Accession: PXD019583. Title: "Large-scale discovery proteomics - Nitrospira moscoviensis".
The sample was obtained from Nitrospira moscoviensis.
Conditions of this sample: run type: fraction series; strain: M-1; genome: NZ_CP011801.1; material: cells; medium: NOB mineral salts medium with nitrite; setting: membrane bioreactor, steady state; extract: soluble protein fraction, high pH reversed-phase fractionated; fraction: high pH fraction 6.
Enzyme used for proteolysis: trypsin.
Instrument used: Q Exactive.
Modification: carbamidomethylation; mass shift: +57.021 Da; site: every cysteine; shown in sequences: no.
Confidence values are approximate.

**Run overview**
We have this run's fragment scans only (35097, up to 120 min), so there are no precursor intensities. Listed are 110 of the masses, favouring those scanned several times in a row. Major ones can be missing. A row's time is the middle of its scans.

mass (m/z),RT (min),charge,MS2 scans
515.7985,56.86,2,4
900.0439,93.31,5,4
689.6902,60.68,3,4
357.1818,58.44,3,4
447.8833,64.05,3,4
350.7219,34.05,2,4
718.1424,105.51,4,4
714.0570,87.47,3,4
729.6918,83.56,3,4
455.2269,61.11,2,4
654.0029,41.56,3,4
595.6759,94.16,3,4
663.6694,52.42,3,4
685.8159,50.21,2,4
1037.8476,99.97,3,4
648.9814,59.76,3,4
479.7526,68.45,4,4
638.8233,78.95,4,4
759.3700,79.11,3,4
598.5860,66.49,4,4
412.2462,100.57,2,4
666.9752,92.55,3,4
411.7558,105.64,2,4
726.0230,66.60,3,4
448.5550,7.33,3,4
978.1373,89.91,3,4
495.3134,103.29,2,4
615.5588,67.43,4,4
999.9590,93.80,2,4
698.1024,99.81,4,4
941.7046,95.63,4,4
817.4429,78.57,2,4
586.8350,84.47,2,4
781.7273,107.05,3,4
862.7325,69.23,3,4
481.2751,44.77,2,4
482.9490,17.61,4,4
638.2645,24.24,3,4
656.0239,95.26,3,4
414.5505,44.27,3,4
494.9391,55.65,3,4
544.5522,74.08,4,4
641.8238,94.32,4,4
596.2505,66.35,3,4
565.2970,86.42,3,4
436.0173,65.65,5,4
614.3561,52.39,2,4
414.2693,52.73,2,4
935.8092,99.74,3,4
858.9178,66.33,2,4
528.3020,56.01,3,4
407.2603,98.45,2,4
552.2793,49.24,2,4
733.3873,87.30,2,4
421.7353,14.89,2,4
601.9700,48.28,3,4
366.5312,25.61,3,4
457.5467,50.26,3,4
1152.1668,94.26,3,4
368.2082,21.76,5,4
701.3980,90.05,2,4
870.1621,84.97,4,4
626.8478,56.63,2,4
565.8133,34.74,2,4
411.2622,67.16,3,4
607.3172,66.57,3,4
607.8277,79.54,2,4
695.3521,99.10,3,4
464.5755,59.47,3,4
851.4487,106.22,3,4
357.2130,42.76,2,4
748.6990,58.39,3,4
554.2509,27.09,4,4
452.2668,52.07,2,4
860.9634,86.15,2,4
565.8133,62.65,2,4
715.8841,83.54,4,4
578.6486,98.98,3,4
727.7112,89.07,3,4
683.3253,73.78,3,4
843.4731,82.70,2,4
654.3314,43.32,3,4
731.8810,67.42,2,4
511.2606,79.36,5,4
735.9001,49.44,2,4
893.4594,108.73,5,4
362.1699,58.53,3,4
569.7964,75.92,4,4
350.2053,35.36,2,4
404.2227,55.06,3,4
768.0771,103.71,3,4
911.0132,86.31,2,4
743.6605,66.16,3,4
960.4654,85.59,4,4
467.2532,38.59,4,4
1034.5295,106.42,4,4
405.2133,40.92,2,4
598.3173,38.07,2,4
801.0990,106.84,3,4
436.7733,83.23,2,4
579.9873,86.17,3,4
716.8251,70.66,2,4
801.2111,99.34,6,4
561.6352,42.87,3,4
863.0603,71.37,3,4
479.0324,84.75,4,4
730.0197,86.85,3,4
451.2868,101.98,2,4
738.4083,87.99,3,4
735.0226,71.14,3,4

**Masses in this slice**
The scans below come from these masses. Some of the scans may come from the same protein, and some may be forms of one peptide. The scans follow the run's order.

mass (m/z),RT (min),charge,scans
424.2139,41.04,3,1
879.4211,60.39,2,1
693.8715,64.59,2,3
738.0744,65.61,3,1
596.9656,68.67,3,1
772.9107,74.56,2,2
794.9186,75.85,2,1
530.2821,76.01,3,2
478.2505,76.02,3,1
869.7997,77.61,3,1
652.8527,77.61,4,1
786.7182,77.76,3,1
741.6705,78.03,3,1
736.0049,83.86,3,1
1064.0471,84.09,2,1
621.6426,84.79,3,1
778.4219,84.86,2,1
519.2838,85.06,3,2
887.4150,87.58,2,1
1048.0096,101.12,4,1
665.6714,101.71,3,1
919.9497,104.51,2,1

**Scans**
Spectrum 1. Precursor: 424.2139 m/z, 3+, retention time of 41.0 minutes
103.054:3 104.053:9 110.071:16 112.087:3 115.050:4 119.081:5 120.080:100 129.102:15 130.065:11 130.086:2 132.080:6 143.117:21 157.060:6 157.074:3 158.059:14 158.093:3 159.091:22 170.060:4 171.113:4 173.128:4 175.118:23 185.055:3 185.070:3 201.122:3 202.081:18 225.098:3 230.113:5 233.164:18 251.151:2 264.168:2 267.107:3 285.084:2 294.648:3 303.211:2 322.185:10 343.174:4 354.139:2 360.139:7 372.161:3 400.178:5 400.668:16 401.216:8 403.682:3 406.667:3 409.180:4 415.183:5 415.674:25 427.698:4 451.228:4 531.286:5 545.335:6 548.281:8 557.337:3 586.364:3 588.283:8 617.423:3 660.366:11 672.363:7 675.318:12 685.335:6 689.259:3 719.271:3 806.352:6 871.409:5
Call: AVTQWHELMR [0.95]
Source protein: Putative Dimethylargininase (NITMOv2_0477, A0A0K2G7J1)
Peaks accounted for:
y_1	175.118
y_4	548.281
y_5	685.335
y_5(2+)	343.174
y_6	871.409
b_2	171.113
y_1-17	158.093
y_6-17(2+)	427.698
a_2	143.117
immonium M	104.053
immonium H	110.071
immonium R-17	112.087
immonium W	159.091

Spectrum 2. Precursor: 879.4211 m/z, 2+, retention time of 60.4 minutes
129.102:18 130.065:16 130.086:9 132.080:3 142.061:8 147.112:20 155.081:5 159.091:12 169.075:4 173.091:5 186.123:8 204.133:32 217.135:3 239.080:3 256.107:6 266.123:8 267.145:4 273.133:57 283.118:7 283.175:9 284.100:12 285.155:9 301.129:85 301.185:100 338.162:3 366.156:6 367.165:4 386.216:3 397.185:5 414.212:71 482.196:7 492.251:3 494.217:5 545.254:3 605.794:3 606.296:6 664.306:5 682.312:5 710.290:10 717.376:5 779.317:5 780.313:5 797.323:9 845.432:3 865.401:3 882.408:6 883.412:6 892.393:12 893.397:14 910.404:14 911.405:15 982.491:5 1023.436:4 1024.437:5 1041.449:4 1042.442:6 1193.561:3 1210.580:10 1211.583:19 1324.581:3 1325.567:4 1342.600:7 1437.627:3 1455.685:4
Call: unidentified
Part of the spectrum fits: NWLMPMHQTDSLPGK [z=2] - y_1 147.112, y_2 204.133, b_2 301.129, y_3 301.185, b_3 414.212, b_4 545.254, y_7 717.376, y_8 845.432, b_7 910.404, y_9 982.491, y_11 1210.580

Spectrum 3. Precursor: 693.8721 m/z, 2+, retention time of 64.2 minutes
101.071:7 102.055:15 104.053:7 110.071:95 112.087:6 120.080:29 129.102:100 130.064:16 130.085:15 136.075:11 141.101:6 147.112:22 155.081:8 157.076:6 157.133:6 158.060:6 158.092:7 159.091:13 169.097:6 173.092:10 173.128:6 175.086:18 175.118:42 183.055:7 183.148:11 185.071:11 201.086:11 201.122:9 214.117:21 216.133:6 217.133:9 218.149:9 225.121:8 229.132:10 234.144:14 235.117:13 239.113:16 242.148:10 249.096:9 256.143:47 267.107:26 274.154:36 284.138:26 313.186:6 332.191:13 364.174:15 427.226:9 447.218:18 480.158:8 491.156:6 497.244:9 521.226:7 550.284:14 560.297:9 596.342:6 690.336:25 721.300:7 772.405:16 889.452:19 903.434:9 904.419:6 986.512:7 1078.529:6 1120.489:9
Call: not identified

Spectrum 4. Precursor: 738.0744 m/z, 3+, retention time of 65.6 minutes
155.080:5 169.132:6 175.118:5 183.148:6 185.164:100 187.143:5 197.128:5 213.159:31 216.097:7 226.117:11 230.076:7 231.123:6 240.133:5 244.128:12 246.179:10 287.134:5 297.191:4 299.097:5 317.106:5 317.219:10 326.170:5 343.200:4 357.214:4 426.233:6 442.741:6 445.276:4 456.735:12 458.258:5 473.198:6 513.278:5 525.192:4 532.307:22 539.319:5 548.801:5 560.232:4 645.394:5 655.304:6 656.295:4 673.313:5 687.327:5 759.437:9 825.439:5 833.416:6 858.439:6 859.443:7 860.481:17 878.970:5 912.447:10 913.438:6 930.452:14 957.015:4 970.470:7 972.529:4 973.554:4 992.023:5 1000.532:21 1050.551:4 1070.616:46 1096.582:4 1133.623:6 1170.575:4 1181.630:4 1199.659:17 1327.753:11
Call: IVSGVNDSLKEPLTNISQAVK [0.99]
Source protein: Putative membrane protein (NITMOv2_3347, A0A0K2GFV9)
Peaks accounted for:
y_2	246.179
y_3	317.219
y_4	445.276
y_5	532.307
y_6	645.394
y_7	759.437
y_8	860.481
y_9	973.554
y_10	1070.616
y_11	1199.659
y_12	1327.753
y_16(2+)	878.970
y_18(2+)	957.015
y_19(2+)	1000.532
b_2	213.159
b_4	357.214
y_19-17(2+)	992.023
a_2	185.164
int TN	216.097
int VSG-18	226.117
int ND	230.076
int VSG	244.128
int SQA	287.134
int NDS-18	299.097
int NDS	317.106
int PLTN	426.233
int SLKE	458.258
int PLTNI	539.319

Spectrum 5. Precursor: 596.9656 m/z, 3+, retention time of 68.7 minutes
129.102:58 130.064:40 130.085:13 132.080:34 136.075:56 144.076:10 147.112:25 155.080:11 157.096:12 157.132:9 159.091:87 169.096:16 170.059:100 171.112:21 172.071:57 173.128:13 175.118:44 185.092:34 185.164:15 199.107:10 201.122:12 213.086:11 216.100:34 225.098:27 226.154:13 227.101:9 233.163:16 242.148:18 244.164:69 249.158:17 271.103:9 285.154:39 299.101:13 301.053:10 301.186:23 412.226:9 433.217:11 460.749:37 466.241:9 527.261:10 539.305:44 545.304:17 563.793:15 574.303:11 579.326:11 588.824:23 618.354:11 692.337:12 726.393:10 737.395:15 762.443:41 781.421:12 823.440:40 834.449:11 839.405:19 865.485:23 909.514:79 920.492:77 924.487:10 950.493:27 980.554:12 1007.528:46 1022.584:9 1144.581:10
Call: WETNLHSPPFQLYR at M+1 [0.99]
Source protein: Anthranilate synthase component 1 (trpE, A0A0K2GCN8)
Peaks accounted for:
y_1	175.118
y_4	579.326
y_5	726.393
y_6	823.440
y_6(2+)	412.226
y_7	920.492
y_7(2+)	460.749
y_8	1007.528
y_9	1144.581
y_9-18(2+)	563.793
int TNLH	466.241
immonium Y	136.075
immonium W	159.091

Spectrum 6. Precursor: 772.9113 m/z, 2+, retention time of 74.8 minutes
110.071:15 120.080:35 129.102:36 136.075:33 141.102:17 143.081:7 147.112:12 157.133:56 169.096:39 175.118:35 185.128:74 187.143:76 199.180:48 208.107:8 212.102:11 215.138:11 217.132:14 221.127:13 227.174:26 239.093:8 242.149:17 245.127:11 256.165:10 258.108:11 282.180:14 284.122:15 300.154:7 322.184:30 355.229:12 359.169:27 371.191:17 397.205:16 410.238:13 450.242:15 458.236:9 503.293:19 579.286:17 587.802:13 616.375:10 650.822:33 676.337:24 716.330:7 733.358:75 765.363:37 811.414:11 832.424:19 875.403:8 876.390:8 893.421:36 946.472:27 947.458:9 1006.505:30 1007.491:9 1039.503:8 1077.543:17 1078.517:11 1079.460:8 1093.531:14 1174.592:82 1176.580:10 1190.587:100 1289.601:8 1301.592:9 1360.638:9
Call: ILQPFNVGPAGEFR [0.99]
Source protein: Uncharacterized protein (NITMOv2_3986, A0A0K2GHD6)
Peaks accounted for:
y_1	175.118
y_2	322.184
y_5	579.286
y_6	676.337
y_7	733.358
y_8	832.424
y_9	946.472
y_10	1093.531
y_11	1190.587
b_2	227.174
b_3	355.229
y_7-17	716.330
y_12-18(2+)	650.822
a_2	199.180
int AGE	258.108
int PFN	359.169
int PFNV	458.236
immonium F	120.080

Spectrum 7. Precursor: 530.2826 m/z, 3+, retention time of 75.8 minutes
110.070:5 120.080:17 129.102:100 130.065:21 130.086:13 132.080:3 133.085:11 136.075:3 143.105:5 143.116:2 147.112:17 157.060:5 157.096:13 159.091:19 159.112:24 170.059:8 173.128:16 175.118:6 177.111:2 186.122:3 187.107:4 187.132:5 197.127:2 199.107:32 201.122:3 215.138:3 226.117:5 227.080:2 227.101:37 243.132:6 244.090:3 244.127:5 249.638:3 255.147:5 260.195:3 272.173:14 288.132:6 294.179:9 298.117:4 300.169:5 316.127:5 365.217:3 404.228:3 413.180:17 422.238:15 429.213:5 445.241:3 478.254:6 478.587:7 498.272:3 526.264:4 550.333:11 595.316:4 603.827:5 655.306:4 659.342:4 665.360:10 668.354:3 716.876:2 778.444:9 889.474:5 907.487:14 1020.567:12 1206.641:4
Call: GVPEWLELDKGAFK [0.99]
Source protein: Small ribosomal subunit protein uS4 (rpsD, A0A0K2G9P3)
Peaks accounted for:
y_1	147.112
y_2	294.179
y_3	365.217
y_4	422.238
y_5	550.333
y_6	665.360
y_7	778.444
y_8	907.487
y_9	1020.567
y_10	1206.641
y_10(2+)	603.827
y_11(2+)	668.354
y_12(2+)	716.876
y_12(3+)	478.254
b_2	157.096
y_1-17	130.086
y_4-18	404.228
y_8-18	889.474
y_8-18(2+)	445.241
y_10-17(2+)	595.316
y_11-18(2+)	659.342
a_2	129.102
int KG	186.122
int VP	197.127
int PE-28	199.107
int LE-28	215.138
int PE	227.101
int LE	243.132
int DK	244.127
int WL-28	272.173
int EW-28	288.132
int EW-18	298.117
int WL	300.169
int EW	316.127
int PEW	413.180
int EWL	429.213
int PEWL	526.264
int PEWLE	655.306
immonium F	120.080
immonium W	159.091
y_12(3+)+i	478.587

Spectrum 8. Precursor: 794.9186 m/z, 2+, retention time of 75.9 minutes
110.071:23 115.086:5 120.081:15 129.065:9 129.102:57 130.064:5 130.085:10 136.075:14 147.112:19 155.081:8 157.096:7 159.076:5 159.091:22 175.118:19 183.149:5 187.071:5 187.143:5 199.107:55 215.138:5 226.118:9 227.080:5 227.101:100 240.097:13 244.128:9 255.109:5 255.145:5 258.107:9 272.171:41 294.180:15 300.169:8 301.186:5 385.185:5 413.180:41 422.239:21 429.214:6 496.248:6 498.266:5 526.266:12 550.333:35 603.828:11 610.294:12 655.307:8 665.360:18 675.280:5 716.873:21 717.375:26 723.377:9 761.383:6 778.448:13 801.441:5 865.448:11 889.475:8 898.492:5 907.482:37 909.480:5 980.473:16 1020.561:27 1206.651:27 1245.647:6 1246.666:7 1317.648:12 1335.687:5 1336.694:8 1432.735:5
Same neutral mass as scan 7, at another charge and at about the same time. Shared peaks include scan 7's y_5, y_6, y_7, y_8, y_9, y_10, y_10(2+) and y_12(2+).
Call: GVPEWLELDKGAFK [0.99]
Source protein: Small ribosomal subunit protein uS4 (rpsD, A0A0K2G9P3)
Peaks accounted for:
y_1	147.112
y_2	294.180
y_4	422.239
y_5	550.333
y_6	665.360
y_7	778.448
y_8	907.482
y_9	1020.561
y_10	1206.651
y_10(2+)	603.828
y_11	1335.687
y_12	1432.735
y_12(2+)	716.873
b_2	157.096
y_1-17	130.085
y_8-18	889.475
a_2	129.102
int PEW	413.180
int EWL	429.214
int PEWL	526.266
int PEWLE	655.307
immonium F	120.081
immonium W	159.091
y_12(2+)+i	717.375
y_11+i	1336.694

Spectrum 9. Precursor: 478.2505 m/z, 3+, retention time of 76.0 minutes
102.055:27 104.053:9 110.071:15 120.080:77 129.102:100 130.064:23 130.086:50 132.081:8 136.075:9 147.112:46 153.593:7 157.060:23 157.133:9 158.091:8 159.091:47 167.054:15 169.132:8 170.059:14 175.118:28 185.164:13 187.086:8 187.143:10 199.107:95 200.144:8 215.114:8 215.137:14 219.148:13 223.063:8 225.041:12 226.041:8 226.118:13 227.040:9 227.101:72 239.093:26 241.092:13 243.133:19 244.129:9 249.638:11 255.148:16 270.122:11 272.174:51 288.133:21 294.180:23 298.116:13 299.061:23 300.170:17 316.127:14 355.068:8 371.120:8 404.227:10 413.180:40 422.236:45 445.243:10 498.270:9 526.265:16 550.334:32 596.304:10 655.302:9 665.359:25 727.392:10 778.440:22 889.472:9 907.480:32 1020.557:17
Relative to scan 8, the neutral mass is about 156.09 Da lighter. The peaks in common include that scan's y_1, y_2, y_4, y_5, y_6, y_7, y_8 and y_9.
Call: PEWLELDKGAFK [0.99]
Source protein: Small ribosomal subunit protein uS4 (rpsD, A0A0K2G9P3)
Peaks accounted for:
y_1	147.112
y_2	294.180
y_4	422.236
y_5	550.334
y_6	665.359
y_7	778.440
y_8	907.480
y_9	1020.557
b_2	227.101
b_3	413.180
b_4	526.265
b_5	655.302
y_1-18	129.102
y_1-17	130.086
y_4-18	404.227
y_8-18	889.472
y_8-18(2+)	445.243
a_2	199.107
a_4	498.270
int LE-28	215.137
int LE	243.133
int DK	244.129
int WL-28	272.174
int EW-28	288.133
int EW-18	298.116
int WL	300.170
int EW	316.127
immonium E	102.055
immonium F	120.080
immonium W	159.091

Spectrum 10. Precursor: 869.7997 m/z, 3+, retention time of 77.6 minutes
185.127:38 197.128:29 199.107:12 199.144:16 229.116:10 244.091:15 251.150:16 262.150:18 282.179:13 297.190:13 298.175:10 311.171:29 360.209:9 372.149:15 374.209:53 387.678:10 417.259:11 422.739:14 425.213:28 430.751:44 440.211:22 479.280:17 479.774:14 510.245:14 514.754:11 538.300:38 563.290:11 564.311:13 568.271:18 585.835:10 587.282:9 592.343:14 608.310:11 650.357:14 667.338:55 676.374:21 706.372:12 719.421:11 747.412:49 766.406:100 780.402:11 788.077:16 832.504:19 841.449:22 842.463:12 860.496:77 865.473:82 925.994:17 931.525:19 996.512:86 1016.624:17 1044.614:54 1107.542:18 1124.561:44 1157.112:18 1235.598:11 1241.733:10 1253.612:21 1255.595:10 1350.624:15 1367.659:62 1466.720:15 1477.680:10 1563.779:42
Call: ALPAKEHIALPVNEQMVVELYSR [0.99]
Source protein: Small ribosomal subunit protein uS4 (rpsD, A0A0K2G9P3)
Peaks accounted for:
y_2	262.150
y_3	425.213
y_4	538.300
y_5	667.338
y_6	766.406
y_7	865.473
y_8	996.512
y_9	1124.561
y_10	1253.612
y_11	1367.659
y_12	1466.720
y_13	1563.779
b_2	185.127
b_3	282.179
b_7	747.412
b_7(2+)	374.209
b_8	860.496
b_8(2+)	430.751
b_9	931.525
b_10	1044.614
y_9-17	1107.542
y_10-18	1235.598
y_11-17	1350.624
b_6-18	592.343
a_7	719.421
a_8	832.504
a_10	1016.624
int PV	197.128
int VV	199.144
int VE	229.116
int NE	244.091
int HI	251.150
int PAK	297.190
int PVN	311.171
int NEQ	372.149
int PVNE	440.211
int PAKEH	563.290
int PVNEQ	568.271
int PAKEHI	676.374

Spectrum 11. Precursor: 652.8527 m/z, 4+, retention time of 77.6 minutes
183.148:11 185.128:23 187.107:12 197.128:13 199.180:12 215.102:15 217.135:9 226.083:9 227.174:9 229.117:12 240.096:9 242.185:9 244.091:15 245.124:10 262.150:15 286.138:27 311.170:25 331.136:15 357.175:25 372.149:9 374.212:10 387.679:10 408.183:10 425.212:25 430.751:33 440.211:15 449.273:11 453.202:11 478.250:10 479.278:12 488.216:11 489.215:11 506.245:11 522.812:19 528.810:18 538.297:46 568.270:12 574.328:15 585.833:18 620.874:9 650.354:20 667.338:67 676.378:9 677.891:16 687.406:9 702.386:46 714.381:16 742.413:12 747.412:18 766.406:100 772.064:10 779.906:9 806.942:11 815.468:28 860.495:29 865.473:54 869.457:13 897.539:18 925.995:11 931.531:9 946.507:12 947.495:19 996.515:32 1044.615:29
Call: ALPAKEHIALPVNEQMVVELYSR at M+1 [0.98]
Source protein: Small ribosomal subunit protein uS4 (rpsD, A0A0K2G9P3)
Peaks accounted for:
y_2	262.150
y_3	425.212
y_4	538.297
y_5	667.338
y_6	766.406
y_7	865.473
y_8	996.515
b_2	185.128
b_7	747.412
b_7(2+)	374.212
b_8	860.495
b_8(2+)	430.751
b_9	931.531
b_10	1044.615
b_10(2+)	522.812
b_12(2+)	620.874
b_13(2+)	677.891
b_14(2+)	742.413
y_2-17	245.124
y_3-17	408.183
int PV	197.128
int NE-18	226.083
int VE	229.117
int NE	244.091
int PVN	311.170
int NEQ	372.149
int PVNE	440.211
int EQMV	488.216
int PVNEQ	568.270
int PAKEHI	676.378

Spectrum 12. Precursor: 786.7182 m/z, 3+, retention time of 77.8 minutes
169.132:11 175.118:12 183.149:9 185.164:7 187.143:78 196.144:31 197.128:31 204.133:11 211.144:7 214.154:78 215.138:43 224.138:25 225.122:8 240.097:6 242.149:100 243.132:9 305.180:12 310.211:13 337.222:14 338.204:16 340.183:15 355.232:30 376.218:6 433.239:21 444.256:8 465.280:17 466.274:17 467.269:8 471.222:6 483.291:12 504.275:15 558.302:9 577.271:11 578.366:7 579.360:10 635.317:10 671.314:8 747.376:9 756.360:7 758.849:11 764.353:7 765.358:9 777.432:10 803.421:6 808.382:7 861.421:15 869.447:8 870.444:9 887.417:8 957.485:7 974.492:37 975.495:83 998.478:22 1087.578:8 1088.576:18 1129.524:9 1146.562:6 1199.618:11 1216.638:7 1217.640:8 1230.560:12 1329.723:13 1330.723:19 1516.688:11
Call: TILEQSAVSAQTMHNAVAAMER [0.99]
Source protein: Putative membrane protein (NITMOv2_3347, A0A0K2GFV9)
Peaks accounted for:
y_1	175.118
y_5	577.271
y_7	747.376
y_8	861.421
y_9	998.478
y_10	1129.524
y_11	1230.560
y_14	1516.688
y_14(2+)	758.849
y_15(2+)	808.382
y_17(2+)	887.417
b_2	215.138
b_2-18	197.128
b_3-18	310.211
a_2	187.143
Probably mixed in: QIIQLPLEMAGATGK [z=2] - y_2 204.133, b_2 242.149, y_3 305.180, b_3 355.232, y_4 376.218, y_5 433.239, b_4 483.291, y_6 504.275, y_7 635.317, y_8 764.353, y_10 974.492, y_11 1087.578

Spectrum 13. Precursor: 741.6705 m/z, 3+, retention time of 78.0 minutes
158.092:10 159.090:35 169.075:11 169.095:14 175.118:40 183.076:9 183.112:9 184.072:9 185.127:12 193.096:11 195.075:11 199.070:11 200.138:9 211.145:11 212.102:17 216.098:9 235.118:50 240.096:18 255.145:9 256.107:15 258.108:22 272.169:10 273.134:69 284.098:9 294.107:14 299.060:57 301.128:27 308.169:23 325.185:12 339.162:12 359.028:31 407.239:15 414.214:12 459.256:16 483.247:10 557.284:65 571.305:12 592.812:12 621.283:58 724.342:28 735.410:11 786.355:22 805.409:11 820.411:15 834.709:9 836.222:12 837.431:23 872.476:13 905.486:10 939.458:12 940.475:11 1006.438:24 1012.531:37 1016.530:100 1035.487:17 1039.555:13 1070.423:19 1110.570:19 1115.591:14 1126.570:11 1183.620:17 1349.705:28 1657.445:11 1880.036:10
Call: GLHVMDALSEVGYNDPAM[Oxidation]MR at M+1 [0.45] / GLHVMDALSEVGYNDPAMM[Oxidation]R at M+1 [0.45]
Too few site-determining ions to place the modification firmly.
Source protein: Uncharacterized protein (NITMOv2_2441, A0A0K2GDA6)
Peaks accounted for, assuming the first:
y_1	175.118
y_5	621.283
b_3	308.169
b_4	407.239
b_7	724.342
b_8	837.431
y_1-17	158.092
y_5-64	557.284
y_7-64	786.355
y_9-64	1006.438
b_10-18	1035.487

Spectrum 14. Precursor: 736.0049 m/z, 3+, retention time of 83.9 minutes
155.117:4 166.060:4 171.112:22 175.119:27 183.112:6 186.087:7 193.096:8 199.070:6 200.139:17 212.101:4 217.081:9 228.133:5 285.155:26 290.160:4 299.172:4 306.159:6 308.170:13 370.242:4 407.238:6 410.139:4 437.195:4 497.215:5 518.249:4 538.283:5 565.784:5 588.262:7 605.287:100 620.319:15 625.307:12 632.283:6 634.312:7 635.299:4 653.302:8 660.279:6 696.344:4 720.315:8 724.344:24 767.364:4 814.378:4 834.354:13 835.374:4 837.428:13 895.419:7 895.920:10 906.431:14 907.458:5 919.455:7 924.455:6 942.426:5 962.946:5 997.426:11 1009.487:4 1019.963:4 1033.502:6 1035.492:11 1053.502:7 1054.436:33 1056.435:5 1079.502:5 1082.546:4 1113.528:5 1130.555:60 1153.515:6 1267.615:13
Call: GLHVMDALSEVGYNDPAMMR [0.99]
Source protein: Uncharacterized protein (NITMOv2_2441, A0A0K2GDA6)
Peaks accounted for:
y_1	175.119
y_2	306.159
y_3	437.195
y_5	605.287
y_6	720.315
y_7	834.354
y_8	997.426
y_9	1054.436
y_10	1153.515
b_2	171.112
b_3	308.170
b_4	407.238
b_5	538.283
b_6	653.302
b_7	724.344
b_8	837.428
b_9	924.455
b_10	1053.502
y_5-17	588.262
b_3-18	290.160
b_6-18	635.299
b_10-18	1035.492
b_10-18(2+)	518.249
b_18-17(2+)	942.426
a_6	625.307
a_7	696.344
int SE-18	199.070
int SE	217.081

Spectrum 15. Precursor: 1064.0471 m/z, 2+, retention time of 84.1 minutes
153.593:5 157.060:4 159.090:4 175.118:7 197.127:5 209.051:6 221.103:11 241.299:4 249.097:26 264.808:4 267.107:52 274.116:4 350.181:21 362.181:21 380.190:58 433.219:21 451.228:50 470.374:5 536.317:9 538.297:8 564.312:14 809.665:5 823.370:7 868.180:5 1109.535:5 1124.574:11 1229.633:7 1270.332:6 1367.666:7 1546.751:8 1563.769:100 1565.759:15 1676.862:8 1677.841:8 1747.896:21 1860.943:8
Compared with scan 10, this peptide measures about 480.30 Da lighter. Recurring here: that scan's y_4, y_9, y_11 and y_13. Shifted by that mass: that scan's b_7 to 267.107 (b_2 here), b_8 to 380.190 (b_3 here), b_9 to 451.228 (b_4 here), b_10 to 564.312 (b_5 here).
Call: EHIALPVNEQMVVELYSR [0.90]
Source protein: Small ribosomal subunit protein uS4 (rpsD, A0A0K2G9P3)
Peaks accounted for:
y_1	175.118
y_4	538.297
y_9	1124.574
y_11	1367.666
y_13	1563.769
y_14	1676.862
y_15	1747.896
b_2	267.107
b_3	380.190
b_4	451.228
b_5	564.312
y_13-17	1546.751
b_2-18	249.097
b_3-18	362.181
b_4-18	433.219
a_5	536.317
int PV	197.127

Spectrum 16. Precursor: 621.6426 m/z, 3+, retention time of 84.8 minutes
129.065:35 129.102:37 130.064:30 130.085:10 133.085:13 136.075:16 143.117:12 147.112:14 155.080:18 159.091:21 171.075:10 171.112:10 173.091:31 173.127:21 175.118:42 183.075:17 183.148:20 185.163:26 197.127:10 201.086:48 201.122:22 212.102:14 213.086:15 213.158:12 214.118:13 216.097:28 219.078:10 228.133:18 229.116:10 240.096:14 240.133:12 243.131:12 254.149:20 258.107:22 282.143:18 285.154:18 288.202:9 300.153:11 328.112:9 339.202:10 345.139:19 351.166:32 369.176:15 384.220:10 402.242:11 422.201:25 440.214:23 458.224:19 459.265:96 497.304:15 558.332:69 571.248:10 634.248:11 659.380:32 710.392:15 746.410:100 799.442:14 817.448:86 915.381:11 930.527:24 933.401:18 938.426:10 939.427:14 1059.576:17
Call: EAVSAMSQELASTVGNLR [0.99]
Source protein: Putative membrane protein (NITMOv2_3347, A0A0K2GFV9)
Peaks accounted for:
y_1	175.118
y_2	288.202
y_3	402.242
y_4	459.265
y_5	558.332
y_6	659.380
y_7	746.410
y_8	817.448
y_9	930.527
y_10	1059.576
b_2	201.086
b_3	300.153
b_5	458.224
b_9	933.401
y_8-18	799.442
b_2-18	183.075
b_3-18	282.143
b_4-18	369.176
b_5-18	440.214
b_6-18	571.248
b_9-18	915.381
a_2	173.091
int AV-28	143.117
int AV	171.112
int TV-28	173.127
int TV	201.122
int SQ	216.097
int MS	219.078
int NL	228.133
int QE-18	240.096
int EL	243.131
int QE	258.107
int GNL	285.154
int SQE	345.139
int VGNL	384.220

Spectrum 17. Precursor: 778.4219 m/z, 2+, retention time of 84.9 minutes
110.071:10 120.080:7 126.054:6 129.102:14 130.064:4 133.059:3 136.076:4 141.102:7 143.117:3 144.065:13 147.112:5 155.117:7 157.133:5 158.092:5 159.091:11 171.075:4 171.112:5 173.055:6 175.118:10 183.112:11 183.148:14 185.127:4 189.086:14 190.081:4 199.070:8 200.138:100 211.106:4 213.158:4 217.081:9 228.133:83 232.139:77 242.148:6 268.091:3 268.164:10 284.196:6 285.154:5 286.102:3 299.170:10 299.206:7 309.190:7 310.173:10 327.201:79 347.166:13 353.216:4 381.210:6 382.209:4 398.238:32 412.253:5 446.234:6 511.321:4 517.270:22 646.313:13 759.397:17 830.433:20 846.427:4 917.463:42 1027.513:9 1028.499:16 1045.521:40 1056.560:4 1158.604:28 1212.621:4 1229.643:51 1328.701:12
Call: NLVAIQSALEAVDGR [0.99]
Source protein: Small ribosomal subunit protein uS4 (rpsD, A0A0K2G9P3)
Peaks accounted for:
y_1	175.118
y_2	232.139
y_3	347.166
y_4	446.234
y_5	517.270
y_6	646.313
y_7	759.397
y_8	830.433
y_9	917.463
y_10	1045.521
y_11	1158.604
y_12	1229.643
y_13	1328.701
b_2	228.133
b_3	327.201
b_4	398.238
b_5	511.321
y_1-17	158.092
y_10-18	1027.513
y_10-17	1028.499
y_12-17	1212.621
b_2-17	211.106
b_3-18	309.190
b_3-17	310.173
b_4-17	381.210
a_2	200.138
a_3	299.206
int VA-28	143.117
int AI-28	157.133
int VA	171.112
int DG	173.055
int AI	185.127
int LV	213.158
int IQ	242.148
int LVA	284.196
int VAIQ	412.253

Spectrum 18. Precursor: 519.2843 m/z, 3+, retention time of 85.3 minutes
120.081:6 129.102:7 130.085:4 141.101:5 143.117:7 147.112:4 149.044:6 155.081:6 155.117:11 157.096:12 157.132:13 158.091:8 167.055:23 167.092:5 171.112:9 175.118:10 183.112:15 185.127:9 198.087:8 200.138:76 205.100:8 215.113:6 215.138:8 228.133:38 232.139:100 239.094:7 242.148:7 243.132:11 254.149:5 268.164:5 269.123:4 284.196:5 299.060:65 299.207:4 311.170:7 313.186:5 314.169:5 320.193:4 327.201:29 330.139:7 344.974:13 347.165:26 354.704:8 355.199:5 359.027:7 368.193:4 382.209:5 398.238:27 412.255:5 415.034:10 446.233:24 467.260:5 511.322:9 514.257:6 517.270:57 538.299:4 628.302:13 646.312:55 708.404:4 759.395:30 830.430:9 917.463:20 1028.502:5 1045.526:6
The same neutral mass as scan 17, at another charge and at about the same time. The peaks in common include that scan's y_3, y_4, y_5, y_6, y_7, y_8, y_9 and y_10.
Call: NLVAIQSALEAVDGR [0.99]
Source protein: Small ribosomal subunit protein uS4 (rpsD, A0A0K2G9P3)
Peaks accounted for:
y_1	175.118
y_2	232.139
y_3	347.165
y_4	446.233
y_5	517.270
y_6	646.312
y_7	759.395
y_8	830.430
y_9	917.463
y_10	1045.526
b_2	228.133
b_3	327.201
b_4	398.238
b_5	511.322
y_1-17	158.091
y_2-17	215.113
y_3-17	330.139
y_6-18	628.302
y_10-17	1028.502
y_10-18(2+)	514.257
b_7-18	708.404
a_2	200.138
a_3	299.207
int VA-28	143.117
int AI-28	157.132
int VA	171.112
int AI	185.127
int LE-28	215.138
int IQ	242.148
int LE	243.132
int LVA	284.196
int AIQ	313.186
int ALE	314.169
int VAIQ	412.255

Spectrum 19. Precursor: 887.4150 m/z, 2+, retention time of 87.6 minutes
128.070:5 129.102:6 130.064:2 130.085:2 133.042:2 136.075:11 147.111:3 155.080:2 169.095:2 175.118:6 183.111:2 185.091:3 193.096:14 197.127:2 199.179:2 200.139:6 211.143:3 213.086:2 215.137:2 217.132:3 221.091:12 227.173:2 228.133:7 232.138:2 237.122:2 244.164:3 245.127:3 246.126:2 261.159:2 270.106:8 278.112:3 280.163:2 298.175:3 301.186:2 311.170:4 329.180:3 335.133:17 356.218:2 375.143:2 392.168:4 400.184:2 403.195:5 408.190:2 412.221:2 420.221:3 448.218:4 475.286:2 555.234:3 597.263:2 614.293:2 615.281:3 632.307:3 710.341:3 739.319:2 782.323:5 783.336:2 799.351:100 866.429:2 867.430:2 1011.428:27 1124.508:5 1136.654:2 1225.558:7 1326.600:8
Call: GYNLTTLPDPFYCGR [0.99]
Source protein: Uncharacterized protein (NITMOv2_3986, A0A0K2GHD6)
Peaks accounted for:
y_1	175.118
y_2	232.138
y_3	392.168
y_4	555.234
y_6	799.351
y_8	1011.428
y_9	1124.508
y_10	1225.558
y_11	1326.600
b_2	221.091
b_3	335.133
b_4	448.218
y_3-17	375.143
y_6-17	782.323
b_6-18	632.307
a_2	193.096
a_4	420.221
int PD-28	185.091
int LT-18	197.127
int NL-28	200.139
int LP	211.143
int PD	213.086
int LT	215.137
int PF-28	217.132
int NL	228.133
int PF	245.127
int YN	278.112
int NLT-18	311.170
int NLT	329.180
int PFY	408.190
immonium C(cam)	133.042
immonium Y	136.075

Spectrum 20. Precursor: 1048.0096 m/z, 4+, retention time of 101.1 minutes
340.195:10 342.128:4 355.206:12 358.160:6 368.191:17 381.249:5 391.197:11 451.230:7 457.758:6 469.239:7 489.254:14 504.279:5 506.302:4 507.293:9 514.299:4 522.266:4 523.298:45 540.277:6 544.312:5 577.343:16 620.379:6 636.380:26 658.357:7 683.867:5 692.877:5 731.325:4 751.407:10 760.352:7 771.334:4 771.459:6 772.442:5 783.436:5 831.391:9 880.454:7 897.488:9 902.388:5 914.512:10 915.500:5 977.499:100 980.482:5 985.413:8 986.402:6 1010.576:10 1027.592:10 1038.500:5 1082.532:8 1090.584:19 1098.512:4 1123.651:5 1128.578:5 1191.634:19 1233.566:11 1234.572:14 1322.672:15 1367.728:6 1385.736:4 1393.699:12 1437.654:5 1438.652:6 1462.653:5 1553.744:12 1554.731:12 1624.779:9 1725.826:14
Call: QKPAVLYNIIEDYSEFDAPGNVTACAMTLPEDLPAHAK [0.90]
Source protein: Uncharacterized protein (NITMOv2_2441, A0A0K2GDA6)
Peaks accounted for:
y_3	355.206
y_5	523.298
y_6	636.380
y_7	751.407
y_8	880.454
y_9	977.499
y_9(2+)	489.254
y_10	1090.584
y_11	1191.634
y_12	1322.672
y_13	1393.699
y_14	1553.744
y_15	1624.779
y_16	1725.826
y_21(2+)	1082.532
b_8	914.512
b_8(2+)	457.758
b_9	1027.592
b_9(2+)	514.299
b_12(2+)	692.877
y_20-17(2+)	1038.500
b_5-18	506.302
b_5-17	507.293
b_6-17	620.379
b_7-17	783.436
b_8-17	897.488
b_10-17	1123.651
b_12-17	1367.728
b_12-18(2+)	683.867
int PED	342.128
int IED	358.160
int PGNV	368.191
int PAVL	381.249
int LYN	391.197
int PGNVT	469.239
int LYNI	504.279
int PGNVTA	540.277
int PAVLY	544.312
int PAVLYN	658.357

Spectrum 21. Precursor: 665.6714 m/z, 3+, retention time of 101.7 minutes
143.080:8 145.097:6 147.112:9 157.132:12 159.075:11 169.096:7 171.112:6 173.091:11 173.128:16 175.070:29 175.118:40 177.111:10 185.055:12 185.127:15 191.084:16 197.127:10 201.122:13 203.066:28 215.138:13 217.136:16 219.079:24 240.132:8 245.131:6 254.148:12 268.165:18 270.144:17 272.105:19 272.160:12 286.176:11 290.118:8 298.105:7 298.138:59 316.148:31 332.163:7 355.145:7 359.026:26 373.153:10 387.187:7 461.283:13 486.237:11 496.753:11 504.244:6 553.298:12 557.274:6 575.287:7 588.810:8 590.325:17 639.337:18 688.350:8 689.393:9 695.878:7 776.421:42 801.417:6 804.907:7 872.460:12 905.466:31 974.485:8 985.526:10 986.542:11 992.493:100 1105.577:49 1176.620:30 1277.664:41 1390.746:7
Call: DSLASMITALSESVESAKR [0.99]
Source protein: Putative membrane protein (NITMOv2_3347, A0A0K2GFV9)
Peaks accounted for:
y_1	175.118
y_4	461.283
y_5	590.325
y_6	689.393
y_7	776.421
y_8	905.466
y_9	992.493
y_9(2+)	496.753
y_10	1105.577
y_10(2+)	553.298
y_11	1176.620
y_11(2+)	588.810
y_12	1277.664
y_12(2+)	639.337
y_13	1390.746
y_13(2+)	695.878
y_15(2+)	804.907
b_2	203.066
b_3	316.148
b_4	387.187
y_9-18	974.485
b_2-18	185.055
b_3-18	298.138
a_2	175.070
int TA-28	145.097
int LA-28	157.132
int AS	159.075
int TA	173.091
int SL-28	173.128
int LA	185.127
int SM-28	191.084
int IT-18	197.127
int SL	201.122
int IT	215.138
int MI-28	217.136
int SM	219.079
int MI	245.131
int SLA-18	254.148
int ITA-18	268.165
int ASM-18	272.105
int SLA	272.160
int ITA	286.176
int ASM	290.118
int SMI	332.163

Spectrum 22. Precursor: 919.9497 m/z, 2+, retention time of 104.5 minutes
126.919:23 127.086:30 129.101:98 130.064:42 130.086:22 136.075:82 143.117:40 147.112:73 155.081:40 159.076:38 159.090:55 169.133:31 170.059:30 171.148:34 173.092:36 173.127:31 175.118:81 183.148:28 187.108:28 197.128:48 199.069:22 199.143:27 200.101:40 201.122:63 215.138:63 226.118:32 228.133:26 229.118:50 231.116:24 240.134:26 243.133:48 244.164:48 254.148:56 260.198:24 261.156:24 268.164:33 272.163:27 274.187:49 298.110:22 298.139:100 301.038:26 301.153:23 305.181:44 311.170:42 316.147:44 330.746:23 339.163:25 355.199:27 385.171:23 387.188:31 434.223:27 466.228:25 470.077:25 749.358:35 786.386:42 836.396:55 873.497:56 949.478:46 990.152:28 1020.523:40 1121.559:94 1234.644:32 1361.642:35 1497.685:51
Against scan 21, the neutral mass is about 156.11 Da lighter. Shared peaks include scan 21's b_3 and b_4. Moved by the same mass: scan 21's y_4 to 305.181 (y_3 here), y_5 to 434.223 (y_4 here), y_8 to 749.358 (y_7 here), y_9 to 836.396 (y_8 here), y_10 to 949.478 (y_9 here).
Call: DSLASMITALSESVESAK [0.99]
Source protein: Putative membrane protein (NITMOv2_3347, A0A0K2GFV9)
Peaks accounted for:
y_1	147.112
y_3	305.181
y_4	434.223
y_7	749.358
y_8	836.396
y_9	949.478
y_10	1020.523
y_11	1121.559
y_12	1234.644
b_3	316.147
b_4	387.188
y_1-18	129.101
y_1-17	130.086
y_2-17	201.122
b_3-18	298.139

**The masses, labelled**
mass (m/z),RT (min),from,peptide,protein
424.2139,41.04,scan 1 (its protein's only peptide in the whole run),AVTQWHELMR,Putative Dimethylargininase (A0A0K2G7J1) (rests on one peptide)
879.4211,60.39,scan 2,unknown,-
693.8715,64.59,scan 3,unknown,-
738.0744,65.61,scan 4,IVSGVNDSLKEPLTNISQAVK,Putative membrane protein (A0A0K2GFV9)
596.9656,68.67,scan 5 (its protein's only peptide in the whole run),WETNLHSPPFQLYR at M+1,trpE (rests on one peptide)
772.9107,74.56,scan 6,ILQPFNVGPAGEFR,Uncharacterized protein (A0A0K2GHD6)
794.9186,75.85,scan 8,GVPEWLELDKGAFK,rpsD
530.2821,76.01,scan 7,GVPEWLELDKGAFK,rpsD
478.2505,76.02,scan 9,PEWLELDKGAFK,rpsD
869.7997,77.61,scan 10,ALPAKEHIALPVNEQMVVELYSR,rpsD
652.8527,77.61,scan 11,ALPAKEHIALPVNEQMVVELYSR at M+1,rpsD
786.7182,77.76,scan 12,TILEQSAVSAQTMHNAVAAMER,Putative membrane protein (A0A0K2GFV9)
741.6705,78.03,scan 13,GLHVMDALSEVGYNDPAM[Oxidation]MR at M+1 (site uncertain),Uncharacterized protein (A0A0K2GDA6)
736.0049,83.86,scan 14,GLHVMDALSEVGYNDPAMMR,Uncharacterized protein (A0A0K2GDA6)
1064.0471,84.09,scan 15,EHIALPVNEQMVVELYSR,rpsD
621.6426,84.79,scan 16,EAVSAMSQELASTVGNLR,Putative membrane protein (A0A0K2GFV9)
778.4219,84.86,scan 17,NLVAIQSALEAVDGR,rpsD
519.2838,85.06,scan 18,NLVAIQSALEAVDGR,rpsD
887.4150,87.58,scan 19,GYNLTTLPDPFYCGR,Uncharacterized protein (A0A0K2GHD6)
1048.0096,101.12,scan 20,QKPAVLYNIIEDYSEFDAPGNVTACAMTLPEDLPAHAK,Uncharacterized protein (A0A0K2GDA6)
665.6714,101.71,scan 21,DSLASMITALSESVESAKR,Putative membrane protein (A0A0K2GFV9)
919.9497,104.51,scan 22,DSLASMITALSESVESAK,Putative membrane protein (A0A0K2GFV9)

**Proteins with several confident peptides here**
- Scans 4, 12, 16, 21 and 22: 5 peptides of Putative membrane protein (NITMOv2_3347, A0A0K2GFV9). These scans cover residues 271-291, 409-426, 460-481 and 551-569 of its 656 residues.
- Scans 6 and 19: 2 peptides of Uncharacterized protein (NITMOv2_3986, A0A0K2GHD6). These scans cover residues 48-62 and 71-84 of its 309 residues.
- Scans 7, 8, 9, 10, 11, 15, 17 and 18: 5 peptides of Small ribosomal subunit protein uS4 (rpsD, A0A0K2G9P3). These scans cover residues 153-181 and 186-208 of its 208 residues.
- Scans 13, 14 and 20: 2 peptides of Uncharacterized protein (NITMOv2_2441, A0A0K2GDA6). These scans cover residues 11-48 and 254-273 of its 284 residues.